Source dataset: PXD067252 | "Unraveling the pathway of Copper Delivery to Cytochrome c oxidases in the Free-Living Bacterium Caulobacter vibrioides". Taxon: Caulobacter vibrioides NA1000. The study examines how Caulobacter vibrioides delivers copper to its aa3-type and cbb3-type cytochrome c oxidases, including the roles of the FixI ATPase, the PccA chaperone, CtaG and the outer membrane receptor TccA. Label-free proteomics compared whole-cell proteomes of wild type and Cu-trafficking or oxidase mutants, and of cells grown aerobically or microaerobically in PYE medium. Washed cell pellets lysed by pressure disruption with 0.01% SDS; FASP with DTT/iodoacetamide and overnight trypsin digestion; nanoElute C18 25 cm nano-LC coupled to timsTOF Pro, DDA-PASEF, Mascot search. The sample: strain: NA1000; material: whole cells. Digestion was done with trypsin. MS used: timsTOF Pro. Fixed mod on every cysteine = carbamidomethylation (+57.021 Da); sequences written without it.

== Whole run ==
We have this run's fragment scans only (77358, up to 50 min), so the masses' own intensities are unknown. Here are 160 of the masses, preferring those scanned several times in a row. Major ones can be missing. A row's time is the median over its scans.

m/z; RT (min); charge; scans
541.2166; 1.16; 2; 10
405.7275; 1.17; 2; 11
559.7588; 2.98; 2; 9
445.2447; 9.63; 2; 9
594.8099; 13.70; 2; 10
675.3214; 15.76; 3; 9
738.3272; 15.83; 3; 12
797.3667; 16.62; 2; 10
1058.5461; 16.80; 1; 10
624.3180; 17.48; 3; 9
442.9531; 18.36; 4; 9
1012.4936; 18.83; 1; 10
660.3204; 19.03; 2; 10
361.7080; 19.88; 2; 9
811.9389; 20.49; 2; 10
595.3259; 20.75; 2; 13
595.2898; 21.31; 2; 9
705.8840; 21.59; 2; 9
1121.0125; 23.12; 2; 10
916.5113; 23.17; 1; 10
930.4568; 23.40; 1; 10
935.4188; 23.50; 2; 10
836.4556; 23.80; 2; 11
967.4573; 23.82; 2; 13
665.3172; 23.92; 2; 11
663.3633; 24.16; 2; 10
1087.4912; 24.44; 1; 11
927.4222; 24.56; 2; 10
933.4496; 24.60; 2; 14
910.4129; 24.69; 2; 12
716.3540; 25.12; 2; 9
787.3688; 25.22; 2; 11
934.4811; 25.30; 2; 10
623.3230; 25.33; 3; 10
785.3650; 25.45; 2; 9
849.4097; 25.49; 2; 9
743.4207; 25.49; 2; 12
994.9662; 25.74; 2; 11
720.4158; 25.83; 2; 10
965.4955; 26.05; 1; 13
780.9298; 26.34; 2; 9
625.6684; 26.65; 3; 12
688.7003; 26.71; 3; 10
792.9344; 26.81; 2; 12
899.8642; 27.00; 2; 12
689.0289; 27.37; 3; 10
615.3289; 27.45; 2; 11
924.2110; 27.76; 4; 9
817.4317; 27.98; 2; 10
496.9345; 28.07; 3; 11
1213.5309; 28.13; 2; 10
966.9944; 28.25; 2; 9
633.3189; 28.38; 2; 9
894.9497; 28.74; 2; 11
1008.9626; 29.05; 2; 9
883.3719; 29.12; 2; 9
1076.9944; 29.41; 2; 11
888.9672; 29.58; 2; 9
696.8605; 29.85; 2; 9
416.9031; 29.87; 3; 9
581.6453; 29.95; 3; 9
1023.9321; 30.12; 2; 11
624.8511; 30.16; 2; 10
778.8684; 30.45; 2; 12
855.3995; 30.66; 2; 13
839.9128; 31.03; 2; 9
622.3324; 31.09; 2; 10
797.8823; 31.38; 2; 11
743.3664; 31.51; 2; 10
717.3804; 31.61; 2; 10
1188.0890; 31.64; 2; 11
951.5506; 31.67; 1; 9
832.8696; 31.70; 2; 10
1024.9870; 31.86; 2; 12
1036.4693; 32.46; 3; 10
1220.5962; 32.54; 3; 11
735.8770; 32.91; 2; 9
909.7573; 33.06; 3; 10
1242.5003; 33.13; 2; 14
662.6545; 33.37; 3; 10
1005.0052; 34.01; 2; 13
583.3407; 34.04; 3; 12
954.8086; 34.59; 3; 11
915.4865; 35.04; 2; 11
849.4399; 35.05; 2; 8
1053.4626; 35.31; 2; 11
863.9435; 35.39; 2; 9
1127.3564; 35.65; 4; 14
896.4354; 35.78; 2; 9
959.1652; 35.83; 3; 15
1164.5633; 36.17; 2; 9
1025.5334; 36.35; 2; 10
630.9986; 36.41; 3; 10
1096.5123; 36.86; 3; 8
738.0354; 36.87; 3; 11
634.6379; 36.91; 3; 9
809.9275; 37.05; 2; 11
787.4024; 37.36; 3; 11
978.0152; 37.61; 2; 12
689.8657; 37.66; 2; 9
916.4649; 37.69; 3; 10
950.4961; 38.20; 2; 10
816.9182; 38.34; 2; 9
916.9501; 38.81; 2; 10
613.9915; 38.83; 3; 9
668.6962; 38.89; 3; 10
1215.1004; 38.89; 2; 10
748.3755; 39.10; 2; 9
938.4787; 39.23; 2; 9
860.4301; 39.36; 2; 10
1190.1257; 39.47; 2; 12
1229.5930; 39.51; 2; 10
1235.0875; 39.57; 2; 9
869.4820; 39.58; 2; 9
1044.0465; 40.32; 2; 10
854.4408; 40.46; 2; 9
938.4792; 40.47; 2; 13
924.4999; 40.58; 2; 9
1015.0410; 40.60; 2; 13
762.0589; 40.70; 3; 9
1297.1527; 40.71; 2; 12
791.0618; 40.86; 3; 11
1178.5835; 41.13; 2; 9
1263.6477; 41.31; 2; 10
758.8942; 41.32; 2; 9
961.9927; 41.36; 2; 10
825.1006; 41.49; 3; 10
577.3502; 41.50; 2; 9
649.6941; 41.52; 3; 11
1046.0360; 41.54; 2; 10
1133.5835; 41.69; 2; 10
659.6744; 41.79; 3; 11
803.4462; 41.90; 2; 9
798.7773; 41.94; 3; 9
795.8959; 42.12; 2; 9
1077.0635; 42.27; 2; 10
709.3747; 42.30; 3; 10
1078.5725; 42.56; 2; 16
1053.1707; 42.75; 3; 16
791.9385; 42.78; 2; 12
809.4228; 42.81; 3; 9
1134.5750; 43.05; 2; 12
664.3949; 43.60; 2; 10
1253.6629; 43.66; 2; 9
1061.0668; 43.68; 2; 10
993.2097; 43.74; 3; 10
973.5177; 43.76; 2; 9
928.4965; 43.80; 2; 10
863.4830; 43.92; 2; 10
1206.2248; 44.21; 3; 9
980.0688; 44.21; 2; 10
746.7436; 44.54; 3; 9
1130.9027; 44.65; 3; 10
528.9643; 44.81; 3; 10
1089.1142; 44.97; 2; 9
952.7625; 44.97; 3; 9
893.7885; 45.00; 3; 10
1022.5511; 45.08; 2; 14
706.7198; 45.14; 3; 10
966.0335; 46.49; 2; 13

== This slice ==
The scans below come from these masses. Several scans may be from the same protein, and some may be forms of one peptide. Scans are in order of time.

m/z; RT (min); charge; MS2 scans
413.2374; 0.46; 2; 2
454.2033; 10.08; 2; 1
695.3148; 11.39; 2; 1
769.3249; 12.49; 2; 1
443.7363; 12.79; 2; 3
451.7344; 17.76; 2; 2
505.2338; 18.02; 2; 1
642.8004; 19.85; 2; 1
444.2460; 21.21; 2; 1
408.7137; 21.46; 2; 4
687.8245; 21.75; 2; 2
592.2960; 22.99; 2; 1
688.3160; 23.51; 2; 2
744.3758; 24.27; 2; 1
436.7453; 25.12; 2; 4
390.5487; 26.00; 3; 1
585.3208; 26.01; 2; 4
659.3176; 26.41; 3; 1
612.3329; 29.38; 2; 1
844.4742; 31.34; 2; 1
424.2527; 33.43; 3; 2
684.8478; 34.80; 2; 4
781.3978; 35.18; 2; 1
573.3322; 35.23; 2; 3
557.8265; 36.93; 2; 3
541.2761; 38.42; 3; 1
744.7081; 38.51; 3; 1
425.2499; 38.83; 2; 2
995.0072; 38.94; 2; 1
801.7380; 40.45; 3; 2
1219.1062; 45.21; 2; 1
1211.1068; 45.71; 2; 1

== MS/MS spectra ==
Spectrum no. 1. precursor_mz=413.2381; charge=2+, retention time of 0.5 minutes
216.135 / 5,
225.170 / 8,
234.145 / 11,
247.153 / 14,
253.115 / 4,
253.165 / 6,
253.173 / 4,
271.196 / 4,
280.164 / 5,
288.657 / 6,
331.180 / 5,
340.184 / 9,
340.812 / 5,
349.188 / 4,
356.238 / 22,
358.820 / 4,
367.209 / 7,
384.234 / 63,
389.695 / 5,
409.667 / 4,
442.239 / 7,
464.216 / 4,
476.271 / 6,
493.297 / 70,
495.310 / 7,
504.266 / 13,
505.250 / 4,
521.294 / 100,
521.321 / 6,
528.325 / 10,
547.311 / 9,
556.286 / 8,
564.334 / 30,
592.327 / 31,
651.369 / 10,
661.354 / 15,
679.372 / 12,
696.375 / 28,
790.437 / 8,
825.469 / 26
Proposed peptide: RLNHASK (0.99)
Assigned peaks:
y2-18: 216.135
y2: 234.145
b2-17: 253.165
b6-18^2+: 331.180
b6^2+: 340.184
a3: 356.238
b3-17: 367.209
b3: 384.234
y4: 442.239
a4: 493.297
b4-17: 504.266
b4: 521.294
y5: 556.286
a5: 564.334
b5: 592.327
y6-18: 651.369
b6-18: 661.354
b6: 679.372
prec: 825.469

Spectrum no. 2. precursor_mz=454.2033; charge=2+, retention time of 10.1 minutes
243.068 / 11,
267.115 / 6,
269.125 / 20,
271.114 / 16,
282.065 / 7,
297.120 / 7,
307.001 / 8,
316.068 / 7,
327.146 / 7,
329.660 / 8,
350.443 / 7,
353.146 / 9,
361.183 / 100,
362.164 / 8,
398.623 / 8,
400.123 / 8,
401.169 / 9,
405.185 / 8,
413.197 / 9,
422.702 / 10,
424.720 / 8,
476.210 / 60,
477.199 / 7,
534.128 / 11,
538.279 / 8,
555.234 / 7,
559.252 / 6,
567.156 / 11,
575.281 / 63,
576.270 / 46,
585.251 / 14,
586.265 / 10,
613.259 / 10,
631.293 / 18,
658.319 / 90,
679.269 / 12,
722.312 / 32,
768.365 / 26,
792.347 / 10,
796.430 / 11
Proposed peptide: GQM[Oxidation]VDGER (0.99)
Assigned peaks:
b3-64: 269.125
y6-17^2+: 353.146
y3: 361.183
VDGE internal: 401.169
y4: 476.210
y5: 575.281
y6-64: 658.319
y6: 722.312

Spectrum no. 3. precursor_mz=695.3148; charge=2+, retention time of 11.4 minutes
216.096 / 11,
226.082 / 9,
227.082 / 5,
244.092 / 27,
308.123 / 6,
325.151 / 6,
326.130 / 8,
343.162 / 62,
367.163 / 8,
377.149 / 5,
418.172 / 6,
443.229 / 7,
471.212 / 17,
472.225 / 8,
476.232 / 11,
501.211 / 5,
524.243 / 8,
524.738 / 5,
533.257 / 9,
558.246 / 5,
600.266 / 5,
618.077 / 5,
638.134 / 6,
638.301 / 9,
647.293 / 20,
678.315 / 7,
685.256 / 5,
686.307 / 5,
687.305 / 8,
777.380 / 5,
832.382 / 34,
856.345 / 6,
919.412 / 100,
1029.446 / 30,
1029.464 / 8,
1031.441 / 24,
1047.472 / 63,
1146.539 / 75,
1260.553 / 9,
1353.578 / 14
Proposed peptide: NEVQSGQNGEEAK (0.99)
Assigned peaks:
a2: 216.096
b2-18: 226.082
b2: 244.092
b3-18: 325.151
b3-17: 326.130
b3: 343.162
b4: 471.212
y4: 476.232
y10^2+: 524.243
y5: 533.257
b5: 558.246
y12^2+: 638.301
y6: 647.293
prec-18^2+: 686.307
y8: 832.382
y9: 919.412
y10-18: 1029.464
y10: 1047.472
y11: 1146.539

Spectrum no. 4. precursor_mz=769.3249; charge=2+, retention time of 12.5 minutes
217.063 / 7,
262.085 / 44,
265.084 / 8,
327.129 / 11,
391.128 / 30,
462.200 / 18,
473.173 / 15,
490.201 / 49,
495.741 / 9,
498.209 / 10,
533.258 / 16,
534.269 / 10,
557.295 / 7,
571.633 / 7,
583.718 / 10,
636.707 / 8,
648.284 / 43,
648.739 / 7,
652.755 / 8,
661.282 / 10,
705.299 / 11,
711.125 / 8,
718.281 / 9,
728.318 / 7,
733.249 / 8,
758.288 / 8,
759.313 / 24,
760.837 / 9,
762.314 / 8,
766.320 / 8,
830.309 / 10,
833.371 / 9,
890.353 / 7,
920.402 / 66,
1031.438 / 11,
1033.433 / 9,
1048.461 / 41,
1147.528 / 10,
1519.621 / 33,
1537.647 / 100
Proposed peptide: M[Oxidation]NEVQSGQN[Deamidated]GEEAK (0.99)
Assigned peaks:
b2: 262.085
b3: 391.128
b4-17: 473.173
b4: 490.201
y5: 533.258
y6: 648.284
b6: 705.299
y7-17: 759.313
b7: 762.314
y8: 833.371
b8: 890.353
y9: 920.402
y10-17: 1031.438
y10: 1048.461
y11: 1147.528
prec: 1537.647

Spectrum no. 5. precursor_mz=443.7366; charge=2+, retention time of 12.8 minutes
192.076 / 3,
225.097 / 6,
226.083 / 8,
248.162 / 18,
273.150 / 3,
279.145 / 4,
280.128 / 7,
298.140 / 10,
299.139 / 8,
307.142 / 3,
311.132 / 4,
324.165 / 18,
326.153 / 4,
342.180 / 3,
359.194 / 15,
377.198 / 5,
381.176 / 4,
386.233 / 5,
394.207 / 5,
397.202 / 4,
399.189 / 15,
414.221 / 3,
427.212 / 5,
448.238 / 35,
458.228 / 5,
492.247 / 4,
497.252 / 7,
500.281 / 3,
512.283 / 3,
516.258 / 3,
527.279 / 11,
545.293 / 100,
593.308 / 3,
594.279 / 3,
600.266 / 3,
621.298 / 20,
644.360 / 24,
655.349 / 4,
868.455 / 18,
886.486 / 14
Proposed peptide: QNVPAETK (0.99)
Assigned peaks:
b2-18: 225.097
b2-17: 226.083
y2: 248.162
y5^2+: 273.150
PAE-18 internal: 280.128
PAE internal: 298.140
b3-18: 324.165
b3: 342.180
y3-18: 359.194
y3: 377.198
PAET internal: 399.189
y4: 448.238
b5-18: 492.247
y5-18: 527.279
y5: 545.293
b6-18: 621.298
y6: 644.360

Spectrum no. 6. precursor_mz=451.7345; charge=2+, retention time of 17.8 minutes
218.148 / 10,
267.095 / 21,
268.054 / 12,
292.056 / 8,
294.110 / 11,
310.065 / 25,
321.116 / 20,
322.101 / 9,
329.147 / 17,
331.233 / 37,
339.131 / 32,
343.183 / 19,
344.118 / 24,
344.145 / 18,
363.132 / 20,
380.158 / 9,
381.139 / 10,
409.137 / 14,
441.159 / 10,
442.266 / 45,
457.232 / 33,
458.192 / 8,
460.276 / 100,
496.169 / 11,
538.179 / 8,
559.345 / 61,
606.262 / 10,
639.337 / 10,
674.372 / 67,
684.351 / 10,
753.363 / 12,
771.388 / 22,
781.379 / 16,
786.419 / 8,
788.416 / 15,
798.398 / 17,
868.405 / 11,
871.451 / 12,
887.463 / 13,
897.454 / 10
Proposed peptide: NNDVELAK (0.99)
Assigned peaks:
y2: 218.148
NDV internal: 329.147
y3: 331.233
b3: 344.118
DVE internal: 344.145
y4-18: 442.266
DVEL internal: 457.232
y4: 460.276
y5: 559.345
y6: 674.372
y7-17: 771.388
y7: 788.416

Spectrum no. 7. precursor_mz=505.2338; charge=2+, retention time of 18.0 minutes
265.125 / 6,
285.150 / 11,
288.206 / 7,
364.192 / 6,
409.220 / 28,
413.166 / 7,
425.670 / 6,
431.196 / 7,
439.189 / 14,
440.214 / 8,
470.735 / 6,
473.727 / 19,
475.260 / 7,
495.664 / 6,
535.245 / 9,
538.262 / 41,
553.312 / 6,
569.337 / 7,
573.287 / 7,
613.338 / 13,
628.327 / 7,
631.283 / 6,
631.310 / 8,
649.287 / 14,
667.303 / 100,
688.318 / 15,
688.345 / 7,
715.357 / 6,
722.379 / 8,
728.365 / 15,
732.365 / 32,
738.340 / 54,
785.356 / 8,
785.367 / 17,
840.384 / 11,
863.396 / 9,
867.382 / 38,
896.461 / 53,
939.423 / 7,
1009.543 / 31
Proposed peptide: AAEAEESFR (0.99)
Assigned peaks:
y3: 409.220
y4: 538.262
y5-18: 649.287
y5: 667.303
y6: 738.340
y7: 867.382

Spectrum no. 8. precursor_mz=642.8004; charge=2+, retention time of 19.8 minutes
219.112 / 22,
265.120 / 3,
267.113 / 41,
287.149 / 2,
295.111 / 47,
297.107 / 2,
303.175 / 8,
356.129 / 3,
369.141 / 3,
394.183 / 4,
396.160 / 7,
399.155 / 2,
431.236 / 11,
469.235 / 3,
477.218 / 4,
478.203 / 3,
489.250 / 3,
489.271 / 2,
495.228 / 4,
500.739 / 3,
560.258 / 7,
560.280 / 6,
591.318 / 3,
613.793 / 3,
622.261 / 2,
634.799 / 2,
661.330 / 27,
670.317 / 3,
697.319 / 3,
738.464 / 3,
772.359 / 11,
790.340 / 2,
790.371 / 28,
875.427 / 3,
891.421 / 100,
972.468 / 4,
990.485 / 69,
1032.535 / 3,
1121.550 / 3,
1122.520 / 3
Proposed peptide: YMVTETEQQR (0.99)
Assigned peaks:
a2: 267.113
b2: 295.111
y2: 303.175
b3: 394.183
y3: 431.236
b4-18: 477.218
b4: 495.228
y4: 560.280
y5: 661.330
y6-18: 772.359
y6: 790.371
y7: 891.421
y8-18: 972.468
y8: 990.485

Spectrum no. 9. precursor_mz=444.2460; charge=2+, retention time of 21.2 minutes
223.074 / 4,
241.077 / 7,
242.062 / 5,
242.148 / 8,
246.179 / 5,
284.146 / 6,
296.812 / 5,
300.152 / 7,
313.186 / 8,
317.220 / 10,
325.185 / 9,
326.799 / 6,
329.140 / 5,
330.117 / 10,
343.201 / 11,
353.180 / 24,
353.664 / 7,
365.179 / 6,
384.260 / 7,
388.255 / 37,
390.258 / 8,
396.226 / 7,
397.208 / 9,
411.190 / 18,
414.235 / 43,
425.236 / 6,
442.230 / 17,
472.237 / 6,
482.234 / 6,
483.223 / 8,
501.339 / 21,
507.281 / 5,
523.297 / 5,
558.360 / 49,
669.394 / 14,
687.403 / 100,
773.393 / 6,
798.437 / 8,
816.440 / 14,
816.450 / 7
Proposed peptide: AEEGLAAVK (0.99)
Assigned peaks:
GLA internal: 242.148
y2: 246.179
GLAA internal: 313.186
y3: 317.220
y4: 388.255
y5: 501.339
y6: 558.360
y7-18: 669.394
y7: 687.403
y8-18: 798.437
y8: 816.450

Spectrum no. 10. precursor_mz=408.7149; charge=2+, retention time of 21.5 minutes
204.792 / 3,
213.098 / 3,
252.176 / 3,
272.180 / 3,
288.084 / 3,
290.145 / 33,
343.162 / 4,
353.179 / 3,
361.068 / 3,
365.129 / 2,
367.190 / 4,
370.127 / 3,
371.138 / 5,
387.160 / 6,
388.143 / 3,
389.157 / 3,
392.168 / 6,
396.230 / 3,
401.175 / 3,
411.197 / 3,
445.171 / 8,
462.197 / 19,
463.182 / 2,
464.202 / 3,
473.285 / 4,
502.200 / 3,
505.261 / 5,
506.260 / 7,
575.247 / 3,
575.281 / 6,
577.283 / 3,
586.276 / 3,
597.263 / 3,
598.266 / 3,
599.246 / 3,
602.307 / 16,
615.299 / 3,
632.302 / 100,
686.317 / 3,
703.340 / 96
Proposed peptide: IAGLGDDR (0.99)
Assigned peaks:
GDD internal: 288.084
y2: 290.145
GLGD internal: 343.162
y3-18: 387.160
y4-17: 445.171
y4: 462.197
y5: 575.281
y6: 632.302
y7-17: 686.317
y7: 703.340

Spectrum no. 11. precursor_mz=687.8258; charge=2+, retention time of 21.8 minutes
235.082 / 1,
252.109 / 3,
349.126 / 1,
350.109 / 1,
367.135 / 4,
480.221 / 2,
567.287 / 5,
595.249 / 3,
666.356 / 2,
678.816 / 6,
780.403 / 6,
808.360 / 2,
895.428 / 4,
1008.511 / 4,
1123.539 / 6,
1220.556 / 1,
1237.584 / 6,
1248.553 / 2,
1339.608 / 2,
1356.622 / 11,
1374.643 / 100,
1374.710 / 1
Proposed peptide: HNDLDNVGYTAR (0.99)
Assigned peaks:
b2-17: 235.082
b2: 252.109
b3-18: 349.126
b3-17: 350.109
b3: 367.135
b4: 480.221
y5: 567.287
b5: 595.249
y6: 666.356
prec-18^2+: 678.816
y7: 780.403
b7: 808.360
y8: 895.428
y9: 1008.511
y10: 1123.539
y11-17: 1220.556
y11: 1237.584
prec: 1374.643

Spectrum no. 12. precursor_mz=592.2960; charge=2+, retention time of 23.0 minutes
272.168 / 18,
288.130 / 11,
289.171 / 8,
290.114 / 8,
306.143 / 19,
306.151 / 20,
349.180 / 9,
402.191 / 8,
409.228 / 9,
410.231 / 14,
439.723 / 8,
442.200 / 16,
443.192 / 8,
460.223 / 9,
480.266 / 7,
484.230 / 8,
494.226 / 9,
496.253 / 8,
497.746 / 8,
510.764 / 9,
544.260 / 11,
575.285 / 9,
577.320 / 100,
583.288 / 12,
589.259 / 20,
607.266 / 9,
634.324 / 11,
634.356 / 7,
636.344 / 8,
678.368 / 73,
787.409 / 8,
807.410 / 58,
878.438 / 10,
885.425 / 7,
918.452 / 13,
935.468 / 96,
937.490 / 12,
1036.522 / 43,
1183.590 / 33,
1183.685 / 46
Proposed peptide: FTGAETPAHPR (0.99)
Assigned peaks:
y2: 272.168
b3-18: 288.130
b3: 306.143
y3: 409.228
y8^2+: 439.723
y4: 480.266
y5: 577.320
prec-18^2+: 583.288
b6-18: 589.259
b6: 607.266
y6: 678.368
y7: 807.410
y8: 878.438
y9-17: 918.452
y9: 935.468
y10: 1036.522

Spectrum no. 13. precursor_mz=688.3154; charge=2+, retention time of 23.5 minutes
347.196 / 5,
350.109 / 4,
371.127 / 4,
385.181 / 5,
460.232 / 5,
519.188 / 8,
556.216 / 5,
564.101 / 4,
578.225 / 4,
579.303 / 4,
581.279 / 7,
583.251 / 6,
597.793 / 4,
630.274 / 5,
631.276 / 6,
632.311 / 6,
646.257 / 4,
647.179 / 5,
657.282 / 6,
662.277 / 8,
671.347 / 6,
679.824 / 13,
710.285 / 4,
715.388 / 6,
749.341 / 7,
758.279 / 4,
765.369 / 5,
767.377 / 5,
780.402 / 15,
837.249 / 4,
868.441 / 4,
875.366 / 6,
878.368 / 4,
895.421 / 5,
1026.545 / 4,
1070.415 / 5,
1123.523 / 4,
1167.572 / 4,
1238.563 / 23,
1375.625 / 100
Relative to scan 11, the neutral mass is about 0.98 Da heavier. Shared peaks include that scan's y7, y8 and y10. Moved by the same mass: that scan's y11 to 1238.563.
Proposed peptide: HN[Deamidated]DLDNVGYTAR (0.90)
Assigned peaks:
b3-18: 350.109
b5-18: 578.225
b6: 710.285
y7: 780.402
y8: 895.421
y10: 1123.523
y11: 1238.563
prec: 1375.625

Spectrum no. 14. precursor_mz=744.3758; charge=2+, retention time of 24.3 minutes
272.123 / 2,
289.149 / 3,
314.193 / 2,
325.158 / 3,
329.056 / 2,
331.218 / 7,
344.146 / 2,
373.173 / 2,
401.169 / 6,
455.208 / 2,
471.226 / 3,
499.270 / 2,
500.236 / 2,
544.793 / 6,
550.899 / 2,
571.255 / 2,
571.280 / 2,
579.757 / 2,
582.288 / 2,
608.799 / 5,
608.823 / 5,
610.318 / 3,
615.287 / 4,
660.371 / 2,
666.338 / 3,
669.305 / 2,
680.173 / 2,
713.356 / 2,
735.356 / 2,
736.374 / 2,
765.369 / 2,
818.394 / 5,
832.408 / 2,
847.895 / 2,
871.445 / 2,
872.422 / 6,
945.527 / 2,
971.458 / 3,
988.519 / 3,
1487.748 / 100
Proposed peptide: VGDQ[Deamidated]VVASVDADRR (0.90)
Assigned peaks:
b3: 272.123
y2-17: 314.193
y2: 331.218
DQ[Deamidated]V internal: 344.146
a4: 373.173
b4: 401.169
y4-18: 499.270
b5: 500.236
b6-17: 582.288
y11^2+: 608.823
y5-17: 615.287
y12^2+: 666.338
y6-18: 713.356
prec-18^2+: 735.356
y8-18: 871.445
y8-17: 872.422
b10: 971.458
y9: 988.519
prec: 1487.748

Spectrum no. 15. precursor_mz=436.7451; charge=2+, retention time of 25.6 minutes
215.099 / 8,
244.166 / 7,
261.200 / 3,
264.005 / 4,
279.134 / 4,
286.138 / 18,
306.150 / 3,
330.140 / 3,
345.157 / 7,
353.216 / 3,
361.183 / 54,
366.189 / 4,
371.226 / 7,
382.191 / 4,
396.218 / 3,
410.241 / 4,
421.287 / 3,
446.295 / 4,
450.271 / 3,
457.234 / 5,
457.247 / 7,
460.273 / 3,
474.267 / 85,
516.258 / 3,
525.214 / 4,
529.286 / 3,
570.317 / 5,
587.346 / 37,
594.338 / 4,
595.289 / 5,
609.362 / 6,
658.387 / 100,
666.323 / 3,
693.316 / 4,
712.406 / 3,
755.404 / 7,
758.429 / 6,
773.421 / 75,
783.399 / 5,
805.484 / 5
Proposed peptide: VDALIADR (0.99)
Assigned peaks:
b2: 215.099
b3: 286.138
y3: 361.183
y4-17: 457.234
y4: 474.267
y5-17: 570.317
y5: 587.346
y6: 658.387
y7-18: 755.404
y7: 773.421

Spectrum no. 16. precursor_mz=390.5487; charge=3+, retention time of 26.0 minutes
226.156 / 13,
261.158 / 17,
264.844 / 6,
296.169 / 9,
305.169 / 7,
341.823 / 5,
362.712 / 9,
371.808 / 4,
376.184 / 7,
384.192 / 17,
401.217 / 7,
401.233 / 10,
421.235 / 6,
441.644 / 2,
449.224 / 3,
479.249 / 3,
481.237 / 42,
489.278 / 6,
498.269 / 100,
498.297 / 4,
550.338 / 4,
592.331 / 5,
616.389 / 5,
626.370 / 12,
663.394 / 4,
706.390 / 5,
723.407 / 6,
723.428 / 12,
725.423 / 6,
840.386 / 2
Proposed peptide: AFLDPKPPER (0.90)
Assigned peaks:
PK internal: 226.156
FL internal: 261.158
y5-17^2+: 305.169
FLD internal: 376.184
y3-17: 384.192
y3: 401.217
y4-17: 481.237
y4: 498.269
y5: 626.370
y6-17: 706.390
y6: 723.407

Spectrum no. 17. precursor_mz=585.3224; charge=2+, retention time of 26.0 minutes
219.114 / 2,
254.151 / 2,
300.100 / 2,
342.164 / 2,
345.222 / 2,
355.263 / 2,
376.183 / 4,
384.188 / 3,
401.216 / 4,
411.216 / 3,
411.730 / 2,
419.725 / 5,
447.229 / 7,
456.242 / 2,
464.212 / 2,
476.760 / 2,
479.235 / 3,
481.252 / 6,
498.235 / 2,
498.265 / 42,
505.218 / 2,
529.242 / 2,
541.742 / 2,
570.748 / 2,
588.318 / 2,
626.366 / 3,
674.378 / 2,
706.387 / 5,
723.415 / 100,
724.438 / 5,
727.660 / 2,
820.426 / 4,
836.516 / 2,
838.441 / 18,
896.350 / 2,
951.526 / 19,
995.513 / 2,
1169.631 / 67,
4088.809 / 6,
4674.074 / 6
Same neutral mass as scan 16, at another charge and at about the same time. Shared peaks include scan 16's y3, y4, y5 and y6.
Proposed peptide: AFLDPKPPER (0.99)
Assigned peaks:
b2: 219.114
y3-17: 384.188
y3: 401.216
y7-17^2+: 411.216
y7^2+: 419.725
b4: 447.229
y4: 498.265
y5: 626.366
y6-17: 706.387
y6: 723.415
y7-18: 820.426
y7: 838.441
y8: 951.526
b9: 995.513
prec: 1169.631

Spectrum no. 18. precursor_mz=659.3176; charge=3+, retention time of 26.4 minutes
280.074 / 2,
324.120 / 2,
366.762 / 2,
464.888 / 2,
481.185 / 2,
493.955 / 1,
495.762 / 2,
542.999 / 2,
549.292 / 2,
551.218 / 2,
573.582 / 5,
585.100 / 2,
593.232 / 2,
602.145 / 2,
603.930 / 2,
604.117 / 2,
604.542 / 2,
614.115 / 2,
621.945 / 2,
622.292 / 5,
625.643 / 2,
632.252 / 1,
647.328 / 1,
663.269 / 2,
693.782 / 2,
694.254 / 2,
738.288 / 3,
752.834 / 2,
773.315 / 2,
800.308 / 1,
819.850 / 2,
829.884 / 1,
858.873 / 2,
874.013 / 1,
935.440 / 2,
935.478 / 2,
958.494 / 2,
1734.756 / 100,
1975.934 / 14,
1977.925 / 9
Proposed peptide: LKPDYSEAHCNLGCALK (0.60); anything else (0.40)
Assigned peaks:
y13-18^2+: 752.834
b15^2+: 858.873
y8: 935.440
y15: 1734.756
prec: 1975.934

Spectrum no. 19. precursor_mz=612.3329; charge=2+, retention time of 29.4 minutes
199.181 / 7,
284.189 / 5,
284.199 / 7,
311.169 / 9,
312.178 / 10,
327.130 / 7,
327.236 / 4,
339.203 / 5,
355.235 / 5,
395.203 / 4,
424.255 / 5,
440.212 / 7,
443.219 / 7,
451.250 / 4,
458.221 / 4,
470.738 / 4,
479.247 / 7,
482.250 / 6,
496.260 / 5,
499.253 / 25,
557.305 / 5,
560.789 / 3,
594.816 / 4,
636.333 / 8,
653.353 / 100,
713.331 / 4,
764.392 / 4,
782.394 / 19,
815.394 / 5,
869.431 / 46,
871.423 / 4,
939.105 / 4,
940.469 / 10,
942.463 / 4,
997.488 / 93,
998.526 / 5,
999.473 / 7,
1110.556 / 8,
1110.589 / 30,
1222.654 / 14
Proposed peptide: LLGASEPLMHR (0.99)
Assigned peaks:
a2: 199.181
b3: 284.199
y2: 312.178
b4: 355.235
b5-18: 424.255
y3: 443.219
y8^2+: 470.738
PLMH internal: 479.247
y9^2+: 499.253
y5-17: 636.333
y5: 653.353
y6-18: 764.392
y6: 782.394
y7: 869.431
y8: 940.469
y9: 997.488

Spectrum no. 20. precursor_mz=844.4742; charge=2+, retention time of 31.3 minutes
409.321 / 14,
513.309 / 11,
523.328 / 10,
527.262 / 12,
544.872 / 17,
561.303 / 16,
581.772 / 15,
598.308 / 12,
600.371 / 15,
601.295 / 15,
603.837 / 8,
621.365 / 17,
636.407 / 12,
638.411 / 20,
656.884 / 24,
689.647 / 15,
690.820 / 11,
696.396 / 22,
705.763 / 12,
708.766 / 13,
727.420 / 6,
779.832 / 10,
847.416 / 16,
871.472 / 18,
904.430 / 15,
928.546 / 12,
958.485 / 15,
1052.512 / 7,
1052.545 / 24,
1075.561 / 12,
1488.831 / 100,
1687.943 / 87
Proposed peptide: AQPLLIYAEKKGGAASA (0.90)
Assigned peaks:
b5: 523.328
y7: 561.303
PLLIY internal: 600.371
b6: 636.407
b12^2+: 656.884
y14^2+: 696.396
y10-18: 871.472
y11: 1052.545
y15: 1488.831
prec: 1687.943

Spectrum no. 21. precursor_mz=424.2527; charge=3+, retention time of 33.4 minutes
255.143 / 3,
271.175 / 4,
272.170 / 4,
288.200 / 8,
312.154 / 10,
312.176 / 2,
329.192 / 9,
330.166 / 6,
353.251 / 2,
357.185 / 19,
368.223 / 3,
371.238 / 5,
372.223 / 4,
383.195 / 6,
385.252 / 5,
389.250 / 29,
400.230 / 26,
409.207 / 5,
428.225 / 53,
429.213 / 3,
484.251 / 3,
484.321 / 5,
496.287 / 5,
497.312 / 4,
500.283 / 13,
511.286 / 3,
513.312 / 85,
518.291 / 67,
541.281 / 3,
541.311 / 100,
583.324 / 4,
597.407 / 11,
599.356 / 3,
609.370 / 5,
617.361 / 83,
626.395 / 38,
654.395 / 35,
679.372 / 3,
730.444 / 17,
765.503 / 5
Proposed peptide: RAEALIVETLR (0.99)
Assigned peaks:
y2-17: 271.175
y2: 288.200
VET-18 internal: 312.154
a3: 329.192
VET internal: 330.166
b3: 357.185
b7-18^2+: 368.223
y3-18: 371.238
y3-17: 372.223
y3: 389.250
a4: 400.230
b4: 428.225
y4-18: 500.283
a5: 513.312
y4: 518.291
b5: 541.311
y5-18: 599.356
y5: 617.361
a6: 626.395
b6: 654.395
y6: 730.444

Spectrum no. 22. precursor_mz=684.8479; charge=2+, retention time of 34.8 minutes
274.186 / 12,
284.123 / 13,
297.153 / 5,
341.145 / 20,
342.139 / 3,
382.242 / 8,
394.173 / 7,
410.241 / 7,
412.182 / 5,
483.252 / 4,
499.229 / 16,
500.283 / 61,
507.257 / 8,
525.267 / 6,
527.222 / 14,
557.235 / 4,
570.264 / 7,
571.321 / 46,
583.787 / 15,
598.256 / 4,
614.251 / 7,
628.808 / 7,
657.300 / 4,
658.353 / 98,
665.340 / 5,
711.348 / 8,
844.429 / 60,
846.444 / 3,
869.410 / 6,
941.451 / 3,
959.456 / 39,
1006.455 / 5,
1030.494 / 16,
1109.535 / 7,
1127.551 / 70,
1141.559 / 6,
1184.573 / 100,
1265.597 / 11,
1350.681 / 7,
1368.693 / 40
Proposed peptide: LAGPADWSAPEVR (0.99)
Assigned peaks:
y2: 274.186
PAD internal: 284.123
AGPA internal: 297.153
GPAD internal: 341.145
a5: 382.242
b5: 410.241
y4-17: 483.252
y4: 500.283
b6-18: 507.257
b6: 525.267
PADWS internal: 557.235
y5: 571.321
y11-18^2+: 583.787
y6: 658.353
b7: 711.348
y7: 844.429
b9: 869.410
y8-18: 941.451
y8: 959.456
y9: 1030.494
y10-18: 1109.535
y10: 1127.551
y11: 1184.573
prec: 1368.693

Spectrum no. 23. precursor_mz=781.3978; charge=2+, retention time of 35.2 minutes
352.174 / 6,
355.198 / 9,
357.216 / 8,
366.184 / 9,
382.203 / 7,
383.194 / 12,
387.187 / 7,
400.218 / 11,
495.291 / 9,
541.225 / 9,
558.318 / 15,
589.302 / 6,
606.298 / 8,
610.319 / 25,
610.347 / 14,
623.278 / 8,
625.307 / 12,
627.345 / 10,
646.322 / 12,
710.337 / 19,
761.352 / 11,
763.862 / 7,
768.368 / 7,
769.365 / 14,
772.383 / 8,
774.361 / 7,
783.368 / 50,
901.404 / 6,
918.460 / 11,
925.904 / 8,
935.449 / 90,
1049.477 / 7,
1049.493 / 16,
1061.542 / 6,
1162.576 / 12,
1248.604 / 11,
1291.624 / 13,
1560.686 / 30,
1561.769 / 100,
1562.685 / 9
Proposed peptide: QALSLNPQDAETFK (0.90)
Assigned peaks:
b4-17: 383.194
b4: 400.218
b5-18: 495.291
PQDAE internal: 541.225
b6-17: 610.319
y11^2+: 625.307
b6: 627.345
y6: 710.337
y8: 935.449
y9: 1049.493
y10: 1162.576

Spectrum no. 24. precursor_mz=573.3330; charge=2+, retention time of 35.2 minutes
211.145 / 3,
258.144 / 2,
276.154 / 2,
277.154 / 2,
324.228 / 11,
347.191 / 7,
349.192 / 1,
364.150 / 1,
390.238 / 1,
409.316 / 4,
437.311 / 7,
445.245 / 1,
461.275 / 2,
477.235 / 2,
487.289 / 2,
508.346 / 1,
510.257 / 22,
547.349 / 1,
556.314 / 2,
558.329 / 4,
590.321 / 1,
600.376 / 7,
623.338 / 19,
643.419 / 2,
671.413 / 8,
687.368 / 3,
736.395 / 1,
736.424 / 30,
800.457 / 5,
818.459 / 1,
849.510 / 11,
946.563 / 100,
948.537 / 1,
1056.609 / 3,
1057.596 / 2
Proposed peptide: AQPLLIYAEK (0.99)
Assigned peaks:
PL internal: 211.145
y2-18: 258.144
y2: 276.154
IY internal: 277.154
PLL internal: 324.228
y3: 347.191
YAE internal: 364.150
LIY internal: 390.238
PLLI internal: 437.311
LIYA internal: 461.275
IYAE internal: 477.235
y4: 510.257
PLLIY internal: 600.376
y5: 623.338
PLLIYA internal: 671.413
y6: 736.424
y7: 849.510
y8: 946.563
y9-18: 1056.609
y9-17: 1057.596

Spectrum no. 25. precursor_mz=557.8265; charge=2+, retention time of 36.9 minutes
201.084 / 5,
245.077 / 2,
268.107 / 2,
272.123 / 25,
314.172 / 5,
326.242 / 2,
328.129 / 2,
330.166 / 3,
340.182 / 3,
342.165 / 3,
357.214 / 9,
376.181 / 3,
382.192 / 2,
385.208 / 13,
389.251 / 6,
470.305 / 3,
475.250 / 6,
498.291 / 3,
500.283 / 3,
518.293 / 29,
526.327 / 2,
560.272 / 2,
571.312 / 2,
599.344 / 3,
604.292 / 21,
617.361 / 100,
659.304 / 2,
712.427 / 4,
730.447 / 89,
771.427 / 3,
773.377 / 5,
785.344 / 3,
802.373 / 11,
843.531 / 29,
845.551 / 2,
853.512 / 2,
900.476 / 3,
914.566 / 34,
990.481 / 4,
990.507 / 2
Against scan 21, this peptide measures about 156.10 Da lighter. The peaks in common include scan 21's y3, y4, y5 and y6. Moved by the same mass: scan 21's b3 to 201.084 (b2 here), b4 to 272.123 (b3 here), b5 to 385.208 (b4 here), b6 to 498.291 (b5 here).
Proposed peptide: AEALIVETLR (0.99)
Assigned peaks:
b2: 201.084
b3: 272.123
EAL internal: 314.172
LIV internal: 326.242
VET internal: 330.166
y6-17^2+: 357.214
b4: 385.208
y3: 389.251
b5: 498.291
y4-18: 500.283
y4: 518.293
y5: 617.361
y6: 730.447
y7: 843.531
y8: 914.566

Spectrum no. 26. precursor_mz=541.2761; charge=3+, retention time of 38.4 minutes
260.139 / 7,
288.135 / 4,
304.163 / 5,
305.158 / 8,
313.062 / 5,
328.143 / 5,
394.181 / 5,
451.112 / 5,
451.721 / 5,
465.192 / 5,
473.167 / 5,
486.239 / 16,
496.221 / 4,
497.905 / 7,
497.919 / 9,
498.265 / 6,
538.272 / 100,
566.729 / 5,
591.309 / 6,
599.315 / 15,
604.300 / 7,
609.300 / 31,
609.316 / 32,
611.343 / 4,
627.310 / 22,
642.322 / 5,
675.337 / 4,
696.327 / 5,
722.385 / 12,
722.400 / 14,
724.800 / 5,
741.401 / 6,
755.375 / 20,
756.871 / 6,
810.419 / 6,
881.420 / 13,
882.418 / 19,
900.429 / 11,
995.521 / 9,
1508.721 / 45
Proposed peptide: LPETWLCLAPHER (0.99)
Assigned peaks:
TW-28 internal: 260.139
TW internal: 288.135
y2: 304.163
y5^2+: 305.158
y8^2+: 498.265
y4: 538.272
y9^2+: 591.309
b5-18: 609.300
y5: 609.316
b5: 627.310
b6-18: 722.385
y6: 722.400
y7: 882.418
b7: 900.429
y8: 995.521
y12: 1508.721

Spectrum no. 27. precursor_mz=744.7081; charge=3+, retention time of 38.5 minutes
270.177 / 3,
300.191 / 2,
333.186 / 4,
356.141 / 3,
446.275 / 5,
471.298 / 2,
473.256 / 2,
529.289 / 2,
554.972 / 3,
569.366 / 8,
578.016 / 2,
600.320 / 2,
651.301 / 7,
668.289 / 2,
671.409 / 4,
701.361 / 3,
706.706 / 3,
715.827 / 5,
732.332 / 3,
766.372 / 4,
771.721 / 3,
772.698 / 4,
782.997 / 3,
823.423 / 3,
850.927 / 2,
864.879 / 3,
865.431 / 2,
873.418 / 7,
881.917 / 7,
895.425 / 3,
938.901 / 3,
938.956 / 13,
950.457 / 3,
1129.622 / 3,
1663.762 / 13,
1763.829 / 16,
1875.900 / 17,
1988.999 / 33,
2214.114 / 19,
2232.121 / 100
Proposed peptide: DKLLVTVYHTDDEAADLWK (0.90)
Assigned peaks:
VTV internal: 300.191
y2: 333.186
y3: 446.275
b5: 569.366
y12^2+: 732.332
y15-17^2+: 873.418
y15^2+: 881.917
b17^2+: 950.457
y14: 1663.762
y16: 1875.900
y17: 1988.999
prec: 2232.121

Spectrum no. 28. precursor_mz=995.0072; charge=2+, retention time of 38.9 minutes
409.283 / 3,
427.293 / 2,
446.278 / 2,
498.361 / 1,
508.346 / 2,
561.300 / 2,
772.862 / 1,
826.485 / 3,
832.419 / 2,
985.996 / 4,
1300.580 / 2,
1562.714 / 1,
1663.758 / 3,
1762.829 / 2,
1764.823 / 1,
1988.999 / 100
Proposed peptide: LLVTVYHTDDEAADLWK (0.99)
Assigned peaks:
b4-18: 409.283
b4: 427.293
y3: 446.278
b5-18: 508.346
y4: 561.300
y13-18^2+: 772.862
b7: 826.485
y7: 832.419
prec-18^2+: 985.996
y11: 1300.580
y13: 1562.714
y14: 1663.758
y15: 1762.829
prec: 1988.999

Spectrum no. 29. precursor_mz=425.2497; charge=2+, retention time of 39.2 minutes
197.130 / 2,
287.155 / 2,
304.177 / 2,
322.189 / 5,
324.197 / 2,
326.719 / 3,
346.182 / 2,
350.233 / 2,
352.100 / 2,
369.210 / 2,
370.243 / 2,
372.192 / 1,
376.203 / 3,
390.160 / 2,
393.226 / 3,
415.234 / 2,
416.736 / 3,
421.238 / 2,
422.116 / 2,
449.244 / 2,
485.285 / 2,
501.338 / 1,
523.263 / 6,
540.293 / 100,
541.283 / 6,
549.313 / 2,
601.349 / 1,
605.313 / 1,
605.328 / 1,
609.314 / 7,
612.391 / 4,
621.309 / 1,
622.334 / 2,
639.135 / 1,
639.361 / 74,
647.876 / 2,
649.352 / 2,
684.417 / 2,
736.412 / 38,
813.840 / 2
Proposed peptide: LPVFAFR (0.90)
Assigned peaks:
PV internal: 197.130
y2-18: 304.177
y2: 322.189
y3-17: 376.203
y3: 393.226
PVFA internal: 415.234
prec-17^2+: 416.736
y4-17: 523.263
y4: 540.293
y5-17: 622.334
y5: 639.361
y6: 736.412

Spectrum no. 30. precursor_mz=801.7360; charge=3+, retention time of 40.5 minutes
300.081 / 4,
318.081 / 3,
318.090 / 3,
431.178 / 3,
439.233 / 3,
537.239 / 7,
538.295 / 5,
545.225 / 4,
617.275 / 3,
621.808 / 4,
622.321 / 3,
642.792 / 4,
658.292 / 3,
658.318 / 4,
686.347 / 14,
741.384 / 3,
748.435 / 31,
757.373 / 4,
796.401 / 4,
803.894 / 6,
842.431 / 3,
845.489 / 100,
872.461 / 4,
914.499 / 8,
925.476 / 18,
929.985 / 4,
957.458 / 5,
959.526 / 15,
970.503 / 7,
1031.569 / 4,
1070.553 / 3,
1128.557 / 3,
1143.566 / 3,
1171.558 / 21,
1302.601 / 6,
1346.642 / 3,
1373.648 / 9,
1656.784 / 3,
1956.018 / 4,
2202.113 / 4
Proposed peptide: DSDLNLVREEMAANPPLVTYR (0.99)
Assigned peaks:
b3-18: 300.081
b3: 318.090
b4: 431.178
y3: 439.233
y4: 538.295
b5: 545.225
b11-18^2+: 642.792
b6: 658.292
y6: 748.435
b7: 757.373
y7: 845.489
y16^2+: 929.985
y8: 959.526
a10: 1143.566
b10: 1171.558
b11: 1302.601
b12: 1373.648
y17-17: 1956.018

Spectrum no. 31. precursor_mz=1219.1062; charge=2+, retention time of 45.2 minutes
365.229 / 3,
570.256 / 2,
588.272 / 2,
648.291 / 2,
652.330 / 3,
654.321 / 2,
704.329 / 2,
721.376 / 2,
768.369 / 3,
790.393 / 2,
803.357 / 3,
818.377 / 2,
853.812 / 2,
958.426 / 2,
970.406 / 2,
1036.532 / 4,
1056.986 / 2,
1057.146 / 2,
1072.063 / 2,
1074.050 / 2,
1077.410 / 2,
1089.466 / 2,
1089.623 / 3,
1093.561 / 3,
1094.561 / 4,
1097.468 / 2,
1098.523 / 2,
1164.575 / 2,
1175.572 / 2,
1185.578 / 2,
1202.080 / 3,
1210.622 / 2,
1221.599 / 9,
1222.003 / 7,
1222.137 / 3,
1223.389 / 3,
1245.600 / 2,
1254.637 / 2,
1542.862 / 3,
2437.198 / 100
Proposed peptide: GM[Oxidation]GLLDEATANLAAGGVLDGETAFK (0.90)
Assigned peaks:
y6: 652.330
b8: 803.357
y10: 1036.532
b11: 1089.466
y11: 1093.561
y11 iso1: 1094.561
y12: 1164.575
prec: 2437.198

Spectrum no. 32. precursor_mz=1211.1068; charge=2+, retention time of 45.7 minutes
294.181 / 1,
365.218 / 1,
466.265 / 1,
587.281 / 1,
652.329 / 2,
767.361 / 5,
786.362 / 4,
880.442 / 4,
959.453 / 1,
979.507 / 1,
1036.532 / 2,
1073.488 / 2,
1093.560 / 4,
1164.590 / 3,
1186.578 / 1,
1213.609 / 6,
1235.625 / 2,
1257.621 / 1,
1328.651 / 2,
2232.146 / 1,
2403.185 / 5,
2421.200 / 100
Against scan 31, the neutral mass is about 16.00 Da lighter. Recurring here: scan 31's y6, y10, y11 and y12. Moved by the same mass: that scan's b11 to 1073.488.
Proposed peptide: GMGLLDEATANLAAGGVLDGETAFK (0.99)
Assigned peaks:
y2: 294.181
y3: 365.218
y4: 466.265
b6: 587.281
y6: 652.329
y7: 767.361
y8: 880.442
b10: 959.453
y9: 979.507
y10: 1036.532
b11: 1073.488
y11: 1093.560
y12: 1164.590
b12: 1186.578
y13: 1235.625
b13: 1257.621
b14: 1328.651
prec: 2421.200

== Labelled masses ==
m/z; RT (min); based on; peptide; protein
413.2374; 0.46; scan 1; RLNHASK; clpX
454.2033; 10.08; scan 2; GQM[Oxidation]VDGER; alaS
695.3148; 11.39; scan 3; NEVQSGQNGEEAK; Thiol:disulfide interchange protein tlpA (A0A0H3CAB2)
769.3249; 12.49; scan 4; M[Oxidation]NEVQSGQN[Deamidated]GEEAK; Thiol:disulfide interchange protein tlpA (A0A0H3CAB2)
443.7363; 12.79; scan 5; QNVPAETK; alaS
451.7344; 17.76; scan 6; NNDVELAK; clpX
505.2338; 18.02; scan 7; AAEAEESFR; protein O-GlcNAc transferase (A0A0H3C4I9)
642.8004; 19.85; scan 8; YMVTETEQQR; protein O-GlcNAc transferase (A0A0H3C4I9)
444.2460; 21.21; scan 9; AEEGLAAVK; alaS
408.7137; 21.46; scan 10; IAGLGDDR; alaS
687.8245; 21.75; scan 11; HNDLDNVGYTAR; alaS
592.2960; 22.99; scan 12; FTGAETPAHPR; alaS
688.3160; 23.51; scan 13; HN[Deamidated]DLDNVGYTAR; alaS
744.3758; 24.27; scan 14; VGDQ[Deamidated]VVASVDADRR; alaS
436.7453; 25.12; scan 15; VDALIADR; alaS
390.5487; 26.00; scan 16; AFLDPKPPER; Uncharacterized protein (A0A0H3CFL5)
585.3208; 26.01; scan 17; AFLDPKPPER; Uncharacterized protein (A0A0H3CFL5)
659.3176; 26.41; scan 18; LKPDYSEAHCNLGCALK (uncertain); protein O-GlcNAc transferase (A0A0H3C4I9), if the peptide is right
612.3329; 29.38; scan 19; LLGASEPLMHR; alaS
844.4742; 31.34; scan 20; AQPLLIYAEKKGGAASA; clpX
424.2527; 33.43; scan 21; RAEALIVETLR; alaS
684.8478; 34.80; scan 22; LAGPADWSAPEVR; Thiol:disulfide interchange protein tlpA (A0A0H3CAB2)
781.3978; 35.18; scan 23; QALSLNPQDAETFK; protein O-GlcNAc transferase (A0A0H3C4I9)
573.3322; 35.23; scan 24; AQPLLIYAEK; clpX
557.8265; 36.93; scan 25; AEALIVETLR; alaS
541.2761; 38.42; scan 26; LPETWLCLAPHER; protein O-GlcNAc transferase (A0A0H3C4I9)
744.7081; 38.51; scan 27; DKLLVTVYHTDDEAADLWK; alaS
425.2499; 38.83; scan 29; LPVFAFR; protein O-GlcNAc transferase (A0A0H3C4I9)
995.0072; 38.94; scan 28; LLVTVYHTDDEAADLWK; alaS
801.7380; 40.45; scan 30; DSDLNLVREEMAANPPLVTYR; Thiol:disulfide interchange protein tlpA (A0A0H3CAB2)
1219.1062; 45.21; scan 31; GM[Oxidation]GLLDEATANLAAGGVLDGETAFK; alaS
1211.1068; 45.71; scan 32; GMGLLDEATANLAAGGVLDGETAFK; alaS

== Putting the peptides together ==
- Scans 1, 6, 20 and 24: 4 peptides of ATP-dependent Clp protease ATP-binding subunit ClpX (clpX, B8GX14). These scans cover residues 97-111 and 404-420 of its 420 residues.
- Scans 2, 5, 9, 10, 11, 12, 13, 14, 15, 19, 21, 25, 27, 28, 31 and 32: 14 peptides of Alanine--tRNA ligase (alaS, Q9A5C1). These scans cover residues 50-60, 74-85, 123-141, 143-150, 315-325, 343-353, 366-390, 543-556, 585-592, 621-628, 739-746 and 867-875 of its 880 residues.
- Scans 3, 4, 22 and 30: 4 peptides of Thiol:disulfide interchange protein tlpA (CCNA_02293, A0A0H3CAB2). These scans cover residues 1-14, 135-155 and 188-200 of its 210 residues.
- Scans 7, 8, 23, 26 and 29: 5 peptides of protein O-GlcNAc transferase (CCNA_00118, A0A0H3C4I9). These scans cover residues 182-195, 241-249, 469-475, 503-512 and 520-532 of its 747 residues. Scan 18 may belong here too.